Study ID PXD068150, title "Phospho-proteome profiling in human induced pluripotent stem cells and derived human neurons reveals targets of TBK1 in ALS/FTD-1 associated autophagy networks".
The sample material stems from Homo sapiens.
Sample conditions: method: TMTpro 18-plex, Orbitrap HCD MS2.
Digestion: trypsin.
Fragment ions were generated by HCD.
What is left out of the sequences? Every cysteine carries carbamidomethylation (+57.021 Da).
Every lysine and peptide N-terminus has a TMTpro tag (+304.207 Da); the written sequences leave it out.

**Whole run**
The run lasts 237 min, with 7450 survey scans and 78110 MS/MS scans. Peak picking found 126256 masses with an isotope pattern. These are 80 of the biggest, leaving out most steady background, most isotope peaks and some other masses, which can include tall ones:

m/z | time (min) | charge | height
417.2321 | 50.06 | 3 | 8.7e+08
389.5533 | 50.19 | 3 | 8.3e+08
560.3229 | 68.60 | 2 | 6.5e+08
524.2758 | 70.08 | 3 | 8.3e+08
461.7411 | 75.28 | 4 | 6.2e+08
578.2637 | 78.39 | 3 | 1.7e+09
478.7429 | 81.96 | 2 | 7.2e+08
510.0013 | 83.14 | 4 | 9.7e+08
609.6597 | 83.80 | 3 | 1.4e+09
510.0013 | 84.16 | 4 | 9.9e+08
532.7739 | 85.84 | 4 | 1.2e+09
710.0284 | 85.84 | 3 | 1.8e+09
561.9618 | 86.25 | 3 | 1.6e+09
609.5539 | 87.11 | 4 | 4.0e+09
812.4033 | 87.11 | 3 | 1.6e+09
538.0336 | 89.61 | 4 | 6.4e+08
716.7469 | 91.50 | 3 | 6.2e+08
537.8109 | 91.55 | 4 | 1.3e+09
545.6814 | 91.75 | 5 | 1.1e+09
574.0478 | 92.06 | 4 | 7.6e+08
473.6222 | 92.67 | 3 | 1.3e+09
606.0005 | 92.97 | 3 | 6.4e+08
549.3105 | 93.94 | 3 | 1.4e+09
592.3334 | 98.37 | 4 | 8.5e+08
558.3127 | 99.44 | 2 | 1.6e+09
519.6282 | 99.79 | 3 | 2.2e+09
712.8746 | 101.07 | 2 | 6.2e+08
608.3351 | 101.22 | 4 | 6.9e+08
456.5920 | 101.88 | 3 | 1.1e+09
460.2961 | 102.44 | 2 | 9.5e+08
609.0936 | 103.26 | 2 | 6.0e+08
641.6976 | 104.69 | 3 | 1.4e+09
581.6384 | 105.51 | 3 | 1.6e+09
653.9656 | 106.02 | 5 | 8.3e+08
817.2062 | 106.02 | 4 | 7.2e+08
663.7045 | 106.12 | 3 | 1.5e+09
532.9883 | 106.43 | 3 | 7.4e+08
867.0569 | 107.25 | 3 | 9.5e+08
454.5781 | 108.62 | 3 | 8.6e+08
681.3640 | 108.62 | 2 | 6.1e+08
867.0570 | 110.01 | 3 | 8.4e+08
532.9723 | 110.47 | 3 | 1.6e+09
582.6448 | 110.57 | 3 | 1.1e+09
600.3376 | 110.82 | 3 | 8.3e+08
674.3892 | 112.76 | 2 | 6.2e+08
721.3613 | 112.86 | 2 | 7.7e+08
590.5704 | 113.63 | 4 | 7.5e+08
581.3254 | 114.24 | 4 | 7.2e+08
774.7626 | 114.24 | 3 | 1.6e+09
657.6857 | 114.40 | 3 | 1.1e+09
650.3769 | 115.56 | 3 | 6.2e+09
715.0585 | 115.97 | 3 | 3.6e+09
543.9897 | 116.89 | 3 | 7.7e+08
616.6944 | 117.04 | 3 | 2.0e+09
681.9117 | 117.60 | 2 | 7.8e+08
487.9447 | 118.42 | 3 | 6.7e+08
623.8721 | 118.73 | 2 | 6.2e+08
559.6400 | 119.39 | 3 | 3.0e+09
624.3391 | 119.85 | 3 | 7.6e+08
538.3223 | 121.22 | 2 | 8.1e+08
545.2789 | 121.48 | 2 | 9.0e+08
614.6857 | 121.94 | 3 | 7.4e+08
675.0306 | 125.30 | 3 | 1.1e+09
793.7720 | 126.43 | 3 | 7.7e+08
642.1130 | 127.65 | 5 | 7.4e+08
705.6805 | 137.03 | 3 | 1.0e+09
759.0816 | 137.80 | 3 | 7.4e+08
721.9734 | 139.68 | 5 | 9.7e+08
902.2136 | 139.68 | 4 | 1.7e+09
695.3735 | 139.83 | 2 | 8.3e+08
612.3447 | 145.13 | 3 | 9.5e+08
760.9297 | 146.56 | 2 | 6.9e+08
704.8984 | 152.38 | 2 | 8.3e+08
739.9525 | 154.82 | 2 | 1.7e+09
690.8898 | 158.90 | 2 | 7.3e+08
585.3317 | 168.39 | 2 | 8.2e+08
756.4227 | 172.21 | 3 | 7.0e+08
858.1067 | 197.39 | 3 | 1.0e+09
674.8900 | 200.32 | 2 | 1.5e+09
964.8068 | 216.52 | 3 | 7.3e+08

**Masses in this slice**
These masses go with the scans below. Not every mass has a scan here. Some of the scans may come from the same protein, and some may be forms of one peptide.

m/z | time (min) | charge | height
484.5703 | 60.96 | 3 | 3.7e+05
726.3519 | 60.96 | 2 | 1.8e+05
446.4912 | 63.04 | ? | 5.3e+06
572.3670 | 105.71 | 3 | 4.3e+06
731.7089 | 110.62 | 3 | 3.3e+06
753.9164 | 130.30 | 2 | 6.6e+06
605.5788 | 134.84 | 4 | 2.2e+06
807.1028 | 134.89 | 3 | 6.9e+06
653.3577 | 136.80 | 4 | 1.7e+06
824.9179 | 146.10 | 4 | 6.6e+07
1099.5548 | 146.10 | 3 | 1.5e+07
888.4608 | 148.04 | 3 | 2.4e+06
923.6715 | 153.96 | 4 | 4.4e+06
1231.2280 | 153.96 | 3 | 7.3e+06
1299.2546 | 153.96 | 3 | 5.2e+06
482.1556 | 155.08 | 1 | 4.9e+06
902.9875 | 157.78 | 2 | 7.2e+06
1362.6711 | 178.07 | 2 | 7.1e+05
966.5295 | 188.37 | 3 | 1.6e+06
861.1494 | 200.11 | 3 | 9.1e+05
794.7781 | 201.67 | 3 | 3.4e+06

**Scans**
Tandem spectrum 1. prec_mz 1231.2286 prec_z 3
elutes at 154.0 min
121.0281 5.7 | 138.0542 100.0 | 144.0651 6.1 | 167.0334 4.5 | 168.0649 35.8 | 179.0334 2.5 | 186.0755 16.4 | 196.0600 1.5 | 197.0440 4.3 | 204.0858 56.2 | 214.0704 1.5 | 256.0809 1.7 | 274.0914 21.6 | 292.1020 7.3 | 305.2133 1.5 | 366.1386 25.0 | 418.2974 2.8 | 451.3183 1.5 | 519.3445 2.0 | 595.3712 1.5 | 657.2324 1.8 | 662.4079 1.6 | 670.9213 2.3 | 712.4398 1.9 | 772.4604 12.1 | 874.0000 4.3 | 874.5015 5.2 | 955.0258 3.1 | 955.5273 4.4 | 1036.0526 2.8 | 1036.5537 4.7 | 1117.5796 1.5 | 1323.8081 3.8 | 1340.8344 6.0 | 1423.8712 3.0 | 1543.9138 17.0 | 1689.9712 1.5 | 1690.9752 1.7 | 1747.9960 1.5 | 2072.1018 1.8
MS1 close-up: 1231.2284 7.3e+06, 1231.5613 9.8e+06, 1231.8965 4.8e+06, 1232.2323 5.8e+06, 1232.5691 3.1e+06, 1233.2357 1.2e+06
Candidate: LTLN[+2350.8304]GSK [0.90]
Identified fragments:
451.3183: y(1)+
595.3712: y(3)+
418.2974: b(1)+
519.3445: b(2)+
138.0542: HexNAc fragment
144.0651: HexNAc fragment
168.0649: HexNAc-2H2O
186.0755: HexNAc-H2O
204.0858: HexNAc
274.0914: NeuAc-H2O
292.1020: NeuAc
366.1386: HexHexNAc
657.2324: HexHexNAcNeuAc
670.9213: Y0++
772.4604: Y1++
874.0000: Y2++
955.0258: Y3++
1036.0526: Y4++
1340.8344: Y0+
1543.9138: Y1+
1689.9712: Y1+Fuc+
305.2133: cleaved tag
874.5015: Y2++ M+1
955.5273: Y3++ M+1
1036.5537: Y4++ M+1
1690.9752: Y1+Fuc+ M+1

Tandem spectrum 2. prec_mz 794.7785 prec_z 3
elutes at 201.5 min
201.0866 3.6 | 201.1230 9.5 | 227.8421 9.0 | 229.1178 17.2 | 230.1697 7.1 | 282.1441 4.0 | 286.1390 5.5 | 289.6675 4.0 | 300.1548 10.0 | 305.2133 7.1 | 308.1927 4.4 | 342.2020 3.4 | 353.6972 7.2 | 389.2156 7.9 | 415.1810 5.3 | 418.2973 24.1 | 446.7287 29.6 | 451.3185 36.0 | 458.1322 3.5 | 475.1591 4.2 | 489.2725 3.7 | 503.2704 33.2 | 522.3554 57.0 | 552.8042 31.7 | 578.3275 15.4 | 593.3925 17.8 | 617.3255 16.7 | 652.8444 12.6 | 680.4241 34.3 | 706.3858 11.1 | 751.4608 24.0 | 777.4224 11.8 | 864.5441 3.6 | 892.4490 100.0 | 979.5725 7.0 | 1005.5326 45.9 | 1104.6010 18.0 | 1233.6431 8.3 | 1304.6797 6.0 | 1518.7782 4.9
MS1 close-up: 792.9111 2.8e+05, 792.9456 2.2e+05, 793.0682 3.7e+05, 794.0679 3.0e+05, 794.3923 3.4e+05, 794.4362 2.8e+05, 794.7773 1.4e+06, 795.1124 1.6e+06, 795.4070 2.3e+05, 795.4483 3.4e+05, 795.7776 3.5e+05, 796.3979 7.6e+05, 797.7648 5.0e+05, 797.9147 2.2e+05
Candidate: ICQADIVEAVDIASAAK [0.99]
Identified fragments:
451.3185: y(1)+
522.3554: y(2)+
593.3925: y(3)+
680.4241: y(4)+
751.4608: y(5)+
864.5441: y(6)+
979.5725: y(7)+
418.2973: b(1)+
578.3275: b(2)+
706.3858: b(3)+
777.4224: b(4)+
892.4490: b(5)+
1005.5326: b(6)+
1104.6010: b(7)+
1233.6431: b(8)+
1304.6797: b(9)+
1518.7782: b(11)+
201.0866: EA internal
201.1230: DI-CO internal
229.1178: DI internal
286.1390: AVD internal
300.1548: ADI internal
342.2020: IVE internal
415.1810: EAVD internal
475.1591: CQAD internal
305.2133: cleaved tag

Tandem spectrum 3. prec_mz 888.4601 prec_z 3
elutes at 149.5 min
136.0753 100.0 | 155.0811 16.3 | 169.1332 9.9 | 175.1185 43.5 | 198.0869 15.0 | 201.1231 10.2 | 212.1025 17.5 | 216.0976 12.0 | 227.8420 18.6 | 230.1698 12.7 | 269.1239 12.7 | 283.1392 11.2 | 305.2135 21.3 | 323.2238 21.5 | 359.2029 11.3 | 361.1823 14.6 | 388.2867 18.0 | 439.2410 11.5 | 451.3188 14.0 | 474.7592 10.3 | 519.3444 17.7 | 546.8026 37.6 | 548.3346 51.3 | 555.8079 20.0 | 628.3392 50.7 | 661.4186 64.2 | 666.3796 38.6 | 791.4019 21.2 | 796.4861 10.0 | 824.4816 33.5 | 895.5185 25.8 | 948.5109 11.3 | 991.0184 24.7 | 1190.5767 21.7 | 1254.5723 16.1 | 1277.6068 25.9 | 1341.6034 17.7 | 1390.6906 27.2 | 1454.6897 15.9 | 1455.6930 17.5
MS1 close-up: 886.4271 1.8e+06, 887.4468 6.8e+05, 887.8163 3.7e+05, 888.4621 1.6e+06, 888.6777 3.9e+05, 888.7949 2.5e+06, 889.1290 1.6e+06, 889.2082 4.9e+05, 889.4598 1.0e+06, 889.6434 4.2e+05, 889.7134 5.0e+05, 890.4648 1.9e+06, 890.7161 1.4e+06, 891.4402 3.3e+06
Candidate: unassigned

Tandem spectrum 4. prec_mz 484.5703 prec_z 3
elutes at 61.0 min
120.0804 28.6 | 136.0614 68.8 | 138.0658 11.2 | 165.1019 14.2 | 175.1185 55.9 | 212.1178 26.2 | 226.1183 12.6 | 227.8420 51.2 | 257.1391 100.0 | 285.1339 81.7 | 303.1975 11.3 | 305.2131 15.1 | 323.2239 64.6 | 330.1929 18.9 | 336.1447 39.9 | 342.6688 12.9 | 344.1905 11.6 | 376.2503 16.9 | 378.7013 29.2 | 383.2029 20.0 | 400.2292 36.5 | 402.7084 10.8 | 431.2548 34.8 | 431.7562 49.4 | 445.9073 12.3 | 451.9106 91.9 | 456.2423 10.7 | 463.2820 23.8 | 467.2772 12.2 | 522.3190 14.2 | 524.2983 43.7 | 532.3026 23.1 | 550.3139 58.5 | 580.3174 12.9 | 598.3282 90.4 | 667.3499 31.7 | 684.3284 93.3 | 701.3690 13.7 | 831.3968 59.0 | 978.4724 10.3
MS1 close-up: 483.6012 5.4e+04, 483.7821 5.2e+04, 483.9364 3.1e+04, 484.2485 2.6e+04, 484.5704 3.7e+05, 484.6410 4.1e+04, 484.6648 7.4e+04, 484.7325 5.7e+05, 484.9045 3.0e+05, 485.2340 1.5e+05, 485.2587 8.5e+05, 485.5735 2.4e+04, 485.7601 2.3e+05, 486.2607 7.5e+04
Candidate: ASSHS[+79.9663]PTPQR [0.99]
Identified fragments:
175.1185: y(1)+
400.2292: y(3)+
598.3282: y(5)+
376.2503: b(1)+
463.2820: b(2)+
550.3139: b(3)+
344.1905: b(4)++
383.2029: y(3)-NH3+
580.3174: y(5)-H2O+
667.3499: y(6)-H3PO4+
402.7084: y(7)-H3PO4++
978.4724: y(9)-H3PO4+
532.3026: b(3)-H2O+
378.7013: b(5)-H3PO4++
522.3190: a(3)+
451.9106: prec-H3PO4+++
305.2131: cleaved tag

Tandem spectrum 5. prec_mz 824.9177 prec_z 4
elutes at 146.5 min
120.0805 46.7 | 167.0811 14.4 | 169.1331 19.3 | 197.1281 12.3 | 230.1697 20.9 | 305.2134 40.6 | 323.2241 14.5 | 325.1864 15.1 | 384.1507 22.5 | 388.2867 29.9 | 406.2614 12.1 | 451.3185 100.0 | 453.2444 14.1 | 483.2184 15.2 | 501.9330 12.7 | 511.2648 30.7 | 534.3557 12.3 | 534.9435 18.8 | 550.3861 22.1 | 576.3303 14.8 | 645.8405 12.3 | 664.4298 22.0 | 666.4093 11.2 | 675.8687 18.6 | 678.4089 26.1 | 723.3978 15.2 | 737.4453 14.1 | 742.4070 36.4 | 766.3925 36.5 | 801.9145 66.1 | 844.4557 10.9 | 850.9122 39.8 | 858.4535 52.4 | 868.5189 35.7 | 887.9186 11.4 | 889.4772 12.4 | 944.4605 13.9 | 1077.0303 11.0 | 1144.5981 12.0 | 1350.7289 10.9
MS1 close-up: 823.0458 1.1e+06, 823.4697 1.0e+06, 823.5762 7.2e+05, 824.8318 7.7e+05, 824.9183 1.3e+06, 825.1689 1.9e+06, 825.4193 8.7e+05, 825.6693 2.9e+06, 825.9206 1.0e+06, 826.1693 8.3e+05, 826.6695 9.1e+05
Candidate: TTS[+79.9663]FAESCKPVQQPSAFGSM[+15.9949]K [0.55]; alternatively TT[+79.9663]SFAESCKPVQQPSAFGSM[+15.9949]K [0.25]; alternatively TTSFAES[+79.9663]CKPVQQPSAFGSM[+15.9949]K [0.10]
The doubt is over which residue is modified.
Identified fragments for the leading candidate:
451.3185: y(1)+
742.4070: y(4)+
889.4772: y(5)+
1144.5981: y(8)+
406.2614: b(1)+
850.9122: b(9)++
1077.0303: b(13)++
534.3557: y(2)-CH4SO+
678.4089: y(4)-CH4SO+
576.3303: b(3)-H3PO4+
723.3978: b(4)-H3PO4+
325.1864: PVQ internal
453.2444: PVQQ internal
120.0805: imm F
305.2134: cleaved tag

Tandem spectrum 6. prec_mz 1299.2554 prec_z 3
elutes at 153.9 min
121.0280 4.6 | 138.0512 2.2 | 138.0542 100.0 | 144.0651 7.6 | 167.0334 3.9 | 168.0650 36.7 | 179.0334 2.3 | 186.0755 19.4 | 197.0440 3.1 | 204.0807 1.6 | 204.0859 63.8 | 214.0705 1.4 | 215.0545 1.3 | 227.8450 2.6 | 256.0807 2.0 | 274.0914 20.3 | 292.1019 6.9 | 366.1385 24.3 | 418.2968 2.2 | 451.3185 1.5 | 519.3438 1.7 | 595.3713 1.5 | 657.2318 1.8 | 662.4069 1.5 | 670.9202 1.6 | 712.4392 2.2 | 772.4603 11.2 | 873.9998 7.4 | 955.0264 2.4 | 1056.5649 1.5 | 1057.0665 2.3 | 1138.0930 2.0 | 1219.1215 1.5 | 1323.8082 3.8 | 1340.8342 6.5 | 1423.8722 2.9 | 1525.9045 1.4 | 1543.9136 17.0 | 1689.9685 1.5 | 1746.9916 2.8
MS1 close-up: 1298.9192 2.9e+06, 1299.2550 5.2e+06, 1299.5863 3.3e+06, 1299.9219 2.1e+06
Candidate: LTLN[+2553.9097]GSK as its M+1 isotope [0.90]
Identified fragments:
451.3185: y(1)+
595.3713: y(3)+
418.2968: b(1)+
519.3438: b(2)+
138.0542: HexNAc fragment
144.0651: HexNAc fragment
168.0650: HexNAc-2H2O
186.0755: HexNAc-H2O
204.0859: HexNAc
274.0914: NeuAc-H2O
292.1019: NeuAc
366.1385: HexHexNAc
657.2318: HexHexNAcNeuAc
670.9202: Y0++
772.4603: Y1++
873.9998: Y2++
955.0264: Y3++
1340.8342: Y0+
1543.9136: Y1+
1689.9685: Y1+Fuc+
1746.9916: Y2+

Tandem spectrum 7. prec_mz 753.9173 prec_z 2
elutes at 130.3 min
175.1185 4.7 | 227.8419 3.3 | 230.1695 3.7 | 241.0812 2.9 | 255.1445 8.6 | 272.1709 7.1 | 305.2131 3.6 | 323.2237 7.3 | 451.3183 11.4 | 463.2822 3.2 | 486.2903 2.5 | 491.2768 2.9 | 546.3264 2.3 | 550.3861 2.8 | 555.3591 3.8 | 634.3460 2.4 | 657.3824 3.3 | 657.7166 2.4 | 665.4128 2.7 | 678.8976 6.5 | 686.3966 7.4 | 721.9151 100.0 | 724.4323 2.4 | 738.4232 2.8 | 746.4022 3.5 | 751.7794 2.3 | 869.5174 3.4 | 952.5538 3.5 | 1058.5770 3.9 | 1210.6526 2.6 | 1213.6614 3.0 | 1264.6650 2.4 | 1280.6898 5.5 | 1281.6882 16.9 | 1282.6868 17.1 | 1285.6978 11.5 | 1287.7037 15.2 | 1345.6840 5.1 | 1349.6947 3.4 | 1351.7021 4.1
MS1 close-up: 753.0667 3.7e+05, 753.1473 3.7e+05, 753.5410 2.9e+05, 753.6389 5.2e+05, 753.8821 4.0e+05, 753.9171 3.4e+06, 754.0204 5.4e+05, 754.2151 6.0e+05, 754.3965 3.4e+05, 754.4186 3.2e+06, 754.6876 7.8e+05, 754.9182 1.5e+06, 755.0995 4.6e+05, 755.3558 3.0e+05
Candidate: GEM[+15.9949]NVTLGIPR [0.90]
Identified fragments:
175.1185: y(1)+
272.1709: y(2)+
555.3591: y(5)+
869.5174: y(8)+
491.2768: b(2)+
255.1445: y(2)-NH3+
952.5538: y(9)-CH4SO+
1058.5770: b(8)-CH4SO+
463.2822: a(2)+
721.9151: prec-CH4SO++
305.2131: cleaved tag

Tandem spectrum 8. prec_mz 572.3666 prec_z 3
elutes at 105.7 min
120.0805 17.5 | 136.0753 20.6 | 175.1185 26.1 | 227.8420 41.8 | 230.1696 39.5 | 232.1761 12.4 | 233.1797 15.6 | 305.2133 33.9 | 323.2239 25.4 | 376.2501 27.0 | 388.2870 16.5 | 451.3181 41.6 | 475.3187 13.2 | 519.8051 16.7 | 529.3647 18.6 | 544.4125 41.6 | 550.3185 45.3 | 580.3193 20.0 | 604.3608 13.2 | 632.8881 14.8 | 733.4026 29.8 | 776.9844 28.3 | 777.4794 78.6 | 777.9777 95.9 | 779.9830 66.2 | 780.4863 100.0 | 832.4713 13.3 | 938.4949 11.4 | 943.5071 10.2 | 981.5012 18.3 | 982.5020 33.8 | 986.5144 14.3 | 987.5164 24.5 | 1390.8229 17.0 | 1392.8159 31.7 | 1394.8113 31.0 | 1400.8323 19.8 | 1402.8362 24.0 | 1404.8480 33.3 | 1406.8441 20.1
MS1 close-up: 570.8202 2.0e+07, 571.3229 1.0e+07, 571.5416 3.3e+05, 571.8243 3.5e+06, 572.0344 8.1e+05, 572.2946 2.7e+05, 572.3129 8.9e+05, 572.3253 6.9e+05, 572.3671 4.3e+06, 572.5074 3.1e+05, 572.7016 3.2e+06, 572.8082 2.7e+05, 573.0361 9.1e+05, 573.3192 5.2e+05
Candidate: AVEEVKK [0.90]
Identified fragments:
451.3181: y(1)+
376.2501: b(1)+
475.3187: b(2)+
604.3608: b(3)+
733.4026: b(4)+
832.4713: b(5)+
632.8881: b(6)++
305.2133: cleaved tag

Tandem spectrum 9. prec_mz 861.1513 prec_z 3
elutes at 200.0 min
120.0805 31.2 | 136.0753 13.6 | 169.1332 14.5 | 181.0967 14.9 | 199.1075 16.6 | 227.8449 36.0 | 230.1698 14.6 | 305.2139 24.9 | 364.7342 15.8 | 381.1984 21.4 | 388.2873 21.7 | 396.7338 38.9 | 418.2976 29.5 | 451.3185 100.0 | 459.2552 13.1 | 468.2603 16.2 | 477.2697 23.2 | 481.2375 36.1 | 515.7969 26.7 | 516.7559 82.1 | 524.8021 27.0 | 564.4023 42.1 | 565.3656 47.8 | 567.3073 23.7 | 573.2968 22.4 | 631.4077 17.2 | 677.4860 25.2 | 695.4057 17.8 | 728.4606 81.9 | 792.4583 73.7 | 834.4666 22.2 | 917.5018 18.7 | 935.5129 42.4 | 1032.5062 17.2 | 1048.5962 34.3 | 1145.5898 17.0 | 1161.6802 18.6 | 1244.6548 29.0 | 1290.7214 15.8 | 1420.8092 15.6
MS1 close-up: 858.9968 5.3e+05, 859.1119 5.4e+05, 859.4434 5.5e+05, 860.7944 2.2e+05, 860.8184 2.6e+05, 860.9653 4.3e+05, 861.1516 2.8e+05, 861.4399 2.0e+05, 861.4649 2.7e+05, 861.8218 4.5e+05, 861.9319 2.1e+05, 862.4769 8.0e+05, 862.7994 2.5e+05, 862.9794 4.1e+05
Candidate: IFPGDTILETGEVIPPM[+15.9949]K [0.99]
Identified fragments:
451.3185: y(1)+
695.4057: y(3)+
792.4583: y(4)+
396.7338: y(4)++
418.2976: b(1)+
565.3656: b(2)+
834.4666: b(5)+
935.5129: b(6)+
1048.5962: b(7)+
1161.6802: b(8)+
1290.7214: b(9)+
631.4077: y(3)-CH4SO+
728.4606: y(4)-CH4SO+
364.7342: y(4)-CH4SO++
917.5018: b(6)-H2O+
120.0805: imm F
305.2139: cleaved tag

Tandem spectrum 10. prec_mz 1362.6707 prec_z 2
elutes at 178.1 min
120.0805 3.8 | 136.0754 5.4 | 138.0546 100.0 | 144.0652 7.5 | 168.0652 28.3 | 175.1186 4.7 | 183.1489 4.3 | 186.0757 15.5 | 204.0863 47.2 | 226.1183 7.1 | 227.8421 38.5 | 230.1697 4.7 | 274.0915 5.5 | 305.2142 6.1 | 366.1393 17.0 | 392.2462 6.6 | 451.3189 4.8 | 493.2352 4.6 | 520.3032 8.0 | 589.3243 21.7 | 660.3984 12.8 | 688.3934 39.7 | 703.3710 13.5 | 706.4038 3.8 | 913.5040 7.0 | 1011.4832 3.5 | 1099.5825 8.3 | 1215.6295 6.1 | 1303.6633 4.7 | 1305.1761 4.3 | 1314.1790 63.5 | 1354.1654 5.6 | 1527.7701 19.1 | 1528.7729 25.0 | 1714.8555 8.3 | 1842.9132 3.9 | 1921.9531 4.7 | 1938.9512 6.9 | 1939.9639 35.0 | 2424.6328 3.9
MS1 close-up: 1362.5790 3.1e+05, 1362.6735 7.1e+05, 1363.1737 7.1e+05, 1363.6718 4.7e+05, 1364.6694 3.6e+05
Candidate: SQS[+79.9663]VPGAWPGASPLSSQPLSGSSR [0.90]
Identified fragments:
175.1186: y(1)+
493.2352: y(5)+
703.3710: y(7)+
1215.6295: y(12)+
1527.7701: y(16)+
1938.9512: y(20)+
392.2462: b(1)+
520.3032: b(2)+
1011.4832: b(7)+
589.3243: b(3)-H3PO4+
688.3934: b(4)-H3PO4+
913.5040: b(7)-H3PO4+
1099.5825: b(8)-H3PO4+
226.1183: PGA internal
305.2142: cleaved tag
1528.7729: y(16)+ M+1

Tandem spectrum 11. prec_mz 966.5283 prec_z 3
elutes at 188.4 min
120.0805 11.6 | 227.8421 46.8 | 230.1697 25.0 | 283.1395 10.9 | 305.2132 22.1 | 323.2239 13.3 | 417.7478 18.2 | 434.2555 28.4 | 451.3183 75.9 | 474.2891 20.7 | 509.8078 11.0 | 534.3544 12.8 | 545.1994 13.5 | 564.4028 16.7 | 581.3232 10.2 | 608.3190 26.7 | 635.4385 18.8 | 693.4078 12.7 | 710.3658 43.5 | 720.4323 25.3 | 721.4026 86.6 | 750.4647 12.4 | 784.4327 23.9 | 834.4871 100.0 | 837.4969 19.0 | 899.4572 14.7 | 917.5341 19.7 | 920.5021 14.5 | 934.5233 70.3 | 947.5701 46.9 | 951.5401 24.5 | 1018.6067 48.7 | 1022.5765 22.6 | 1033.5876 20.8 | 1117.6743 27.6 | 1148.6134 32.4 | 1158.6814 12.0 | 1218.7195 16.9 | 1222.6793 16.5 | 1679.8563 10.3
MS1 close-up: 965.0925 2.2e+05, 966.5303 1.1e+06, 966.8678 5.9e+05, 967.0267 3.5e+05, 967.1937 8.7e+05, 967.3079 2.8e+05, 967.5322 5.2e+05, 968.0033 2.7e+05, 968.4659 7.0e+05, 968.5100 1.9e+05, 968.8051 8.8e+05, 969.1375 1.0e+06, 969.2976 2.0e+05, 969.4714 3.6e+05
Candidate: ESSLILAVTPANM[+15.9949]DLANSDALK [0.99]
Identified fragments:
451.3183: y(1)+
564.4028: y(2)+
635.4385: y(3)+
750.4647: y(4)+
837.4969: y(5)+
951.5401: y(6)+
1022.5765: y(7)+
1679.8563: y(13)+
434.2555: b(1)+
608.3190: b(3)+
721.4026: b(4)+
834.4871: b(5)+
947.5701: b(6)+
1018.6067: b(7)+
1117.6743: b(8)+
1218.7195: b(9)+
693.4078: a(4)+
283.1395: PAN internal
545.1994: PANM[+15.9949]D internal
305.2132: cleaved tag

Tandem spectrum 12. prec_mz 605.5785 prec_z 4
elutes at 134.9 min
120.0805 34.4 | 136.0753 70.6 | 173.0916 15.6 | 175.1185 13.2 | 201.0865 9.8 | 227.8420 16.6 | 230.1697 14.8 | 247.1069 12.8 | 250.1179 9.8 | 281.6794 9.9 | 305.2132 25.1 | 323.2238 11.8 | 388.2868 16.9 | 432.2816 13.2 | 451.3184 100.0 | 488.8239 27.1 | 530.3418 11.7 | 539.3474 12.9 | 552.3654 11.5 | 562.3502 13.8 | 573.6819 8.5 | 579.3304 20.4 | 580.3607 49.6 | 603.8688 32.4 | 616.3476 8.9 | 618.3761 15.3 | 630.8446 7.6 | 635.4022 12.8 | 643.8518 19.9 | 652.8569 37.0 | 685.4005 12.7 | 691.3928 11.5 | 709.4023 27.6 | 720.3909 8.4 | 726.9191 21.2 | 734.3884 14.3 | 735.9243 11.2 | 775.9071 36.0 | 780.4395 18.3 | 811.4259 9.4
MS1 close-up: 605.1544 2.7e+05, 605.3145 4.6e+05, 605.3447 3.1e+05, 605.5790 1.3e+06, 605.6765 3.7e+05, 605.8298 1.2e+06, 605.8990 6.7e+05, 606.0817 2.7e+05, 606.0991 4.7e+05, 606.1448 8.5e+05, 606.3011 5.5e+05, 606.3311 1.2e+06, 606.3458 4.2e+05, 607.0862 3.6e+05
Candidate: KGS[+79.9663]ITEYTAAEEK [0.99]
Identified fragments:
451.3184: y(1)+
580.3607: y(2)+
709.4023: y(3)+
780.4395: y(4)+
652.8569: b(6)++
734.3884: b(7)++
562.3502: y(2)-H2O+
281.6794: y(2)-H2O++
691.3928: y(3)-H2O+
432.2816: b(3)-H3PO4++
488.8239: b(4)-H3PO4++
539.3474: b(5)-H3PO4++
579.3304: b(5)-H2O++
603.8688: b(6)-H3PO4++
643.8518: b(6)-H2O++
685.4005: b(7)-H3PO4++
735.9243: b(8)-H3PO4++
775.9071: b(8)-H2O++
811.4259: b(9)-H2O++
173.0916: TA internal
201.0865: AE internal
136.0753: imm Y
305.2132: cleaved tag

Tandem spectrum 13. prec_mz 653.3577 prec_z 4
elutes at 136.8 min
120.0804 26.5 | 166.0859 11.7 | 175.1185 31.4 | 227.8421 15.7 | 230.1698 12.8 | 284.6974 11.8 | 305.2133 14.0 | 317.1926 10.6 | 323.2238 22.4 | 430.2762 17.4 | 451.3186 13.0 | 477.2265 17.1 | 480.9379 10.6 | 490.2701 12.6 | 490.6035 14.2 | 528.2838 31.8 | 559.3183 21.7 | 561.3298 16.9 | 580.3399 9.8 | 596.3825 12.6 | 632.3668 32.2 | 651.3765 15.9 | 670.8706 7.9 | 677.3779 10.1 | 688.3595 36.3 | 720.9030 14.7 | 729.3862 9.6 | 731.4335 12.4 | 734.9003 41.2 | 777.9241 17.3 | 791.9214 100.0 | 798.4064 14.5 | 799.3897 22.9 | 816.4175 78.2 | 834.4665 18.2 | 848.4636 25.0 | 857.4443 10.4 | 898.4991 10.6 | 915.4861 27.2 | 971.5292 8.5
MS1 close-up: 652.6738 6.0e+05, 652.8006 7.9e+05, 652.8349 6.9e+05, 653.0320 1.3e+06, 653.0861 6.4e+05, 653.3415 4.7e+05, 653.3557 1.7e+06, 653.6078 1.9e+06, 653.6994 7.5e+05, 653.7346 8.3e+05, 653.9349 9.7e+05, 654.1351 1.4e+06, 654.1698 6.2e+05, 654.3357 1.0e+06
Candidate: FAGAHLRPEGQNLVQEELAAR [0.99]
Identified fragments:
175.1185: y(1)+
317.1926: y(3)+
430.2762: y(4)+
559.3183: y(5)+
688.3595: y(6)+
816.4175: y(7)+
915.4861: y(8)+
580.3399: b(3)+
651.3765: b(4)+
670.8706: b(10)++
734.9003: b(11)++
490.2701: b(11)+++
791.9214: b(12)++
528.2838: b(12)+++
848.4636: b(13)++
798.4064: y(7)-H2O+
799.3897: y(7)-NH3+
120.0804: imm F
305.2133: cleaved tag
490.6035: b(11)+++ M+1
Likely interfering peptide: GQAAVQQLQAEGLSPR [z=3] - b(3)+ 561.3298, b(4)+ 632.3668, y(7)+ 729.3862, b(5)+ 731.4335, y(8)+ 857.4443

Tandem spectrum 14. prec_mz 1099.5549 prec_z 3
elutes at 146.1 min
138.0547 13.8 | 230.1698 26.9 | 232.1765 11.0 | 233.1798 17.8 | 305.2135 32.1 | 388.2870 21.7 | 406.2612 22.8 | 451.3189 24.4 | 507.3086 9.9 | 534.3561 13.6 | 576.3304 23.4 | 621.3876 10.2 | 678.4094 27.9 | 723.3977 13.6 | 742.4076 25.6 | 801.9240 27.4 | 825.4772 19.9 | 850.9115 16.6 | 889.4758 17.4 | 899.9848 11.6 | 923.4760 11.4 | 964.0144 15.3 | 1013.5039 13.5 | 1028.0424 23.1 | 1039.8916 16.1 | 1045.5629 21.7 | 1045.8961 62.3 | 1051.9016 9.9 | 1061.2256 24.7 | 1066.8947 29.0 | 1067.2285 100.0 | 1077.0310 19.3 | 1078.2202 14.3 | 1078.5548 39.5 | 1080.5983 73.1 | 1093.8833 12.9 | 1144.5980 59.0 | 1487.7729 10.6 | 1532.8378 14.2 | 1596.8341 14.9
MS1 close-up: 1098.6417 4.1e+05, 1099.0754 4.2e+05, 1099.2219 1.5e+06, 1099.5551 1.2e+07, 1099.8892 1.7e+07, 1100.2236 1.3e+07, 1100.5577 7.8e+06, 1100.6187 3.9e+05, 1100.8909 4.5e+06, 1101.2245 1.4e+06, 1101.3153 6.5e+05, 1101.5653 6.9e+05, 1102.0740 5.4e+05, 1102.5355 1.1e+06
Candidate: TTS[+79.9663]FAESCKPVQQPSAFGSM[+15.9949]K [0.95]
Identified fragments:
451.3189: y(1)+
742.4076: y(4)+
889.4758: y(5)+
1144.5980: y(8)+
1596.8341: y(12)+
406.2612: b(1)+
507.3086: b(2)+
850.9115: b(9)++
1077.0310: b(13)++
534.3561: y(2)-CH4SO+
621.3876: y(3)-CH4SO+
678.4094: y(4)-CH4SO+
825.4772: y(5)-CH4SO+
1080.5983: y(8)-CH4SO+
1532.8378: y(12)-CH4SO+
576.3304: b(3)-H3PO4+
723.3977: b(4)-H3PO4+
923.4760: b(6)-H3PO4+
801.9240: b(9)-H3PO4++
899.9848: b(11)-H3PO4++
964.0144: b(12)-H3PO4++
1028.0424: b(13)-H3PO4++
1066.8947: prec-H3PO4+++
1078.2202: prec-CH4SO+++
1093.8833: prec-NH3+++
305.2135: cleaved tag
1067.2285: prec-H3PO4+++ M+1
1078.5548: prec-CH4SO+++ M+1

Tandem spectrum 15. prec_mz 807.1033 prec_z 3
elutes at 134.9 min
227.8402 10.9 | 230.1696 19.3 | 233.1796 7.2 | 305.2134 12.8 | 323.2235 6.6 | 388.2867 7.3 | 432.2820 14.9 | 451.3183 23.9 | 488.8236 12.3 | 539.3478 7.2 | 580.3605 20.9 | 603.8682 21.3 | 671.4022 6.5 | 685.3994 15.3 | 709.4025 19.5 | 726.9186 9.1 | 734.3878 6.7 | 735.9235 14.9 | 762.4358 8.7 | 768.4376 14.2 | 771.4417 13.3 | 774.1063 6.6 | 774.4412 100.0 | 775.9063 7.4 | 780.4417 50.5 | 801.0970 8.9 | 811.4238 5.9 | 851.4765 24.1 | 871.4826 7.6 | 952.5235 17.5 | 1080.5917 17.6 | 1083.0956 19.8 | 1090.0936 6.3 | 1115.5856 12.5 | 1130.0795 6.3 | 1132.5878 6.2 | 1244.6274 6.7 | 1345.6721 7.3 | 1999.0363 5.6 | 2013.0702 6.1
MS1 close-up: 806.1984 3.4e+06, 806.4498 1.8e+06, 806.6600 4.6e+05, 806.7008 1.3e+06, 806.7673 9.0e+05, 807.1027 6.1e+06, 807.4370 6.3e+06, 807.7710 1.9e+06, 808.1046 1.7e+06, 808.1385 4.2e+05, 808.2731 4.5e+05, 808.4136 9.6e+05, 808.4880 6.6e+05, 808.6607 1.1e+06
Same neutral mass as scan 12, in a different charge state and at about the same time. Recurring here: that scan's b(7)++, y(1)+, y(2)+, y(3)+ and y(4)+.
Candidate: KGS[+79.9663]ITEYTAAEEK [0.99]
Identified fragments:
451.3183: y(1)+
580.3605: y(2)+
709.4025: y(3)+
780.4417: y(4)+
851.4765: y(5)+
952.5235: y(6)+
1115.5856: y(7)+
1244.6274: y(8)+
1345.6721: y(9)+
734.3878: b(7)++
762.4358: y(4)-H2O+
432.2820: b(3)-H3PO4++
488.8236: b(4)-H3PO4++
539.3478: b(5)-H3PO4++
603.8682: b(6)-H3PO4++
685.3994: b(7)-H3PO4++
735.9235: b(8)-H3PO4++
775.9063: b(8)-H2O++
771.4417: b(9)-H3PO4++
811.4238: b(9)-H2O++
871.4826: b(11)-H3PO4++
774.4412: prec-H3PO4+++
801.0970: prec-H2O+++
305.2134: cleaved tag

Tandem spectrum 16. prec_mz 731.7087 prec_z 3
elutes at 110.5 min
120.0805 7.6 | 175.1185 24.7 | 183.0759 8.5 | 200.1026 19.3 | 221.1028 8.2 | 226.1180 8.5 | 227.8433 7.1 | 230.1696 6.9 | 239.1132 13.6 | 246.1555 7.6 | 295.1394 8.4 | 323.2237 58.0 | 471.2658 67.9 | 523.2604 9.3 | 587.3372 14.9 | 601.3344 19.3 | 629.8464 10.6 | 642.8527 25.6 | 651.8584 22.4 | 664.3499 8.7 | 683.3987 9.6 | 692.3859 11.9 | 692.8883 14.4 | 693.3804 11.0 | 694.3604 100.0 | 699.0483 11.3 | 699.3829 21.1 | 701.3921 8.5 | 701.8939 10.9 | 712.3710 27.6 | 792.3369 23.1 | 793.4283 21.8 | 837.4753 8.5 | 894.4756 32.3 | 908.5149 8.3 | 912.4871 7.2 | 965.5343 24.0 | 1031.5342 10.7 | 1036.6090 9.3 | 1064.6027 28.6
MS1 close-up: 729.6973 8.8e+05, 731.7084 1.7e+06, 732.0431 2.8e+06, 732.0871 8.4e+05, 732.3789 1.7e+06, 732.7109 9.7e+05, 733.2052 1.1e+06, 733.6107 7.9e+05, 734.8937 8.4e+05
Candidate: AQFSVAGVHTVPGS[+79.9663]PQAR [0.99]
Identified fragments:
175.1185: y(1)+
246.1555: y(2)+
471.2658: y(4)+
792.3369: y(7)+
837.4753: b(5)+
908.5149: b(6)+
965.5343: b(7)+
1064.6027: b(8)+
601.3344: b(9)++
651.8584: b(10)++
701.3921: b(11)++
694.3604: y(7)-H3PO4+
793.4283: y(8)-H3PO4+
894.4756: y(9)-H3PO4+
1031.5342: y(10)-H3PO4+
642.8527: b(10)-H2O++
692.3859: b(11)-H2O++
1036.6090: a(8)+
699.0483: prec-H3PO4+++
200.1026: QA internal
221.1028: HT-H2O internal
226.1180: PQ internal
239.1132: HT internal
120.0805: imm F
692.8883: b(11)-H2O++ M+1
699.3829: prec-H3PO4+++ M+1
701.8939: b(11)++ M+1

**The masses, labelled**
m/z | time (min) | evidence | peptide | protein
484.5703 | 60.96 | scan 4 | ASSHS[+79.9663]PTPQR | DNM2
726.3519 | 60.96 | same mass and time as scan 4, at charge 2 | ASSHS[+79.9663]PTPQR | DNM2
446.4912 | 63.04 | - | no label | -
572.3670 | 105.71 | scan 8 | AVEEVKK | QKI
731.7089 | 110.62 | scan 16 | AQFSVAGVHTVPGS[+79.9663]PQAR | TNS1
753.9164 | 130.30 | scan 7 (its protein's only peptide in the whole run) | GEM[+15.9949]NVTLGIPR | POLR1A (rests on one peptide)
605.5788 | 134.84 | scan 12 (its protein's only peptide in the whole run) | KGS[+79.9663]ITEYTAAEEK | BNIP2 (rests on one peptide)
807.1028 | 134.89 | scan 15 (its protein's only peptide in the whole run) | KGS[+79.9663]ITEYTAAEEK | BNIP2 (rests on one peptide)
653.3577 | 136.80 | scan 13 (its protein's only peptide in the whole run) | FAGAHLRPEGQNLVQEELAAR | DUS3L (rests on one peptide)
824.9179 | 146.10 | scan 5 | TTS[+79.9663]FAESCKPVQQPSAFGSM[+15.9949]K (site uncertain) | GSK3B
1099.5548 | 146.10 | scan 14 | TTS[+79.9663]FAESCKPVQQPSAFGSM[+15.9949]K | GSK3B
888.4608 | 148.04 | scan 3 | no label | -
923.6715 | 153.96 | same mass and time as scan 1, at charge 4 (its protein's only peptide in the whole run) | LTLN[+2350.8304]GSK | PLXNB1 (or a close relative) (rests on one peptide)
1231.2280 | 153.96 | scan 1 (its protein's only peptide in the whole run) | LTLN[+2350.8304]GSK | PLXNB1 (or a close relative) (rests on one peptide)
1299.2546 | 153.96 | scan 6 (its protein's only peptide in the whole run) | LTLN[+2553.9097]GSK as its M+1 isotope | PLXNB1 (or a close relative) (rests on one peptide)
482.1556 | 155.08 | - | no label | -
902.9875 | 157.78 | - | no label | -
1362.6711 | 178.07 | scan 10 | SQS[+79.9663]VPGAWPGASPLSSQPLSGSSR | TNS1
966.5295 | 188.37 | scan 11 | ESSLILAVTPANM[+15.9949]DLANSDALK | DNM2
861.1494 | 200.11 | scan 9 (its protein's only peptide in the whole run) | IFPGDTILETGEVIPPM[+15.9949]K | NDUFB6 (rests on one peptide)
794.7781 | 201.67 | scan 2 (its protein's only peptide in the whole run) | ICQADIVEAVDIASAAK | WDR46 (rests on one peptide)

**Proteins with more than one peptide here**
- Scans 4 and 11: 2 peptides of Dynamin-2 (DNM2, P50570). These scans cover residues 167-188 and 760-769 of its 870 residues.
- Scans 10 and 16: 2 peptides of Tensin-1 (TNS1, Q9HBL0). These scans cover residues 856-879 and 1268-1285 of its 1839 residues.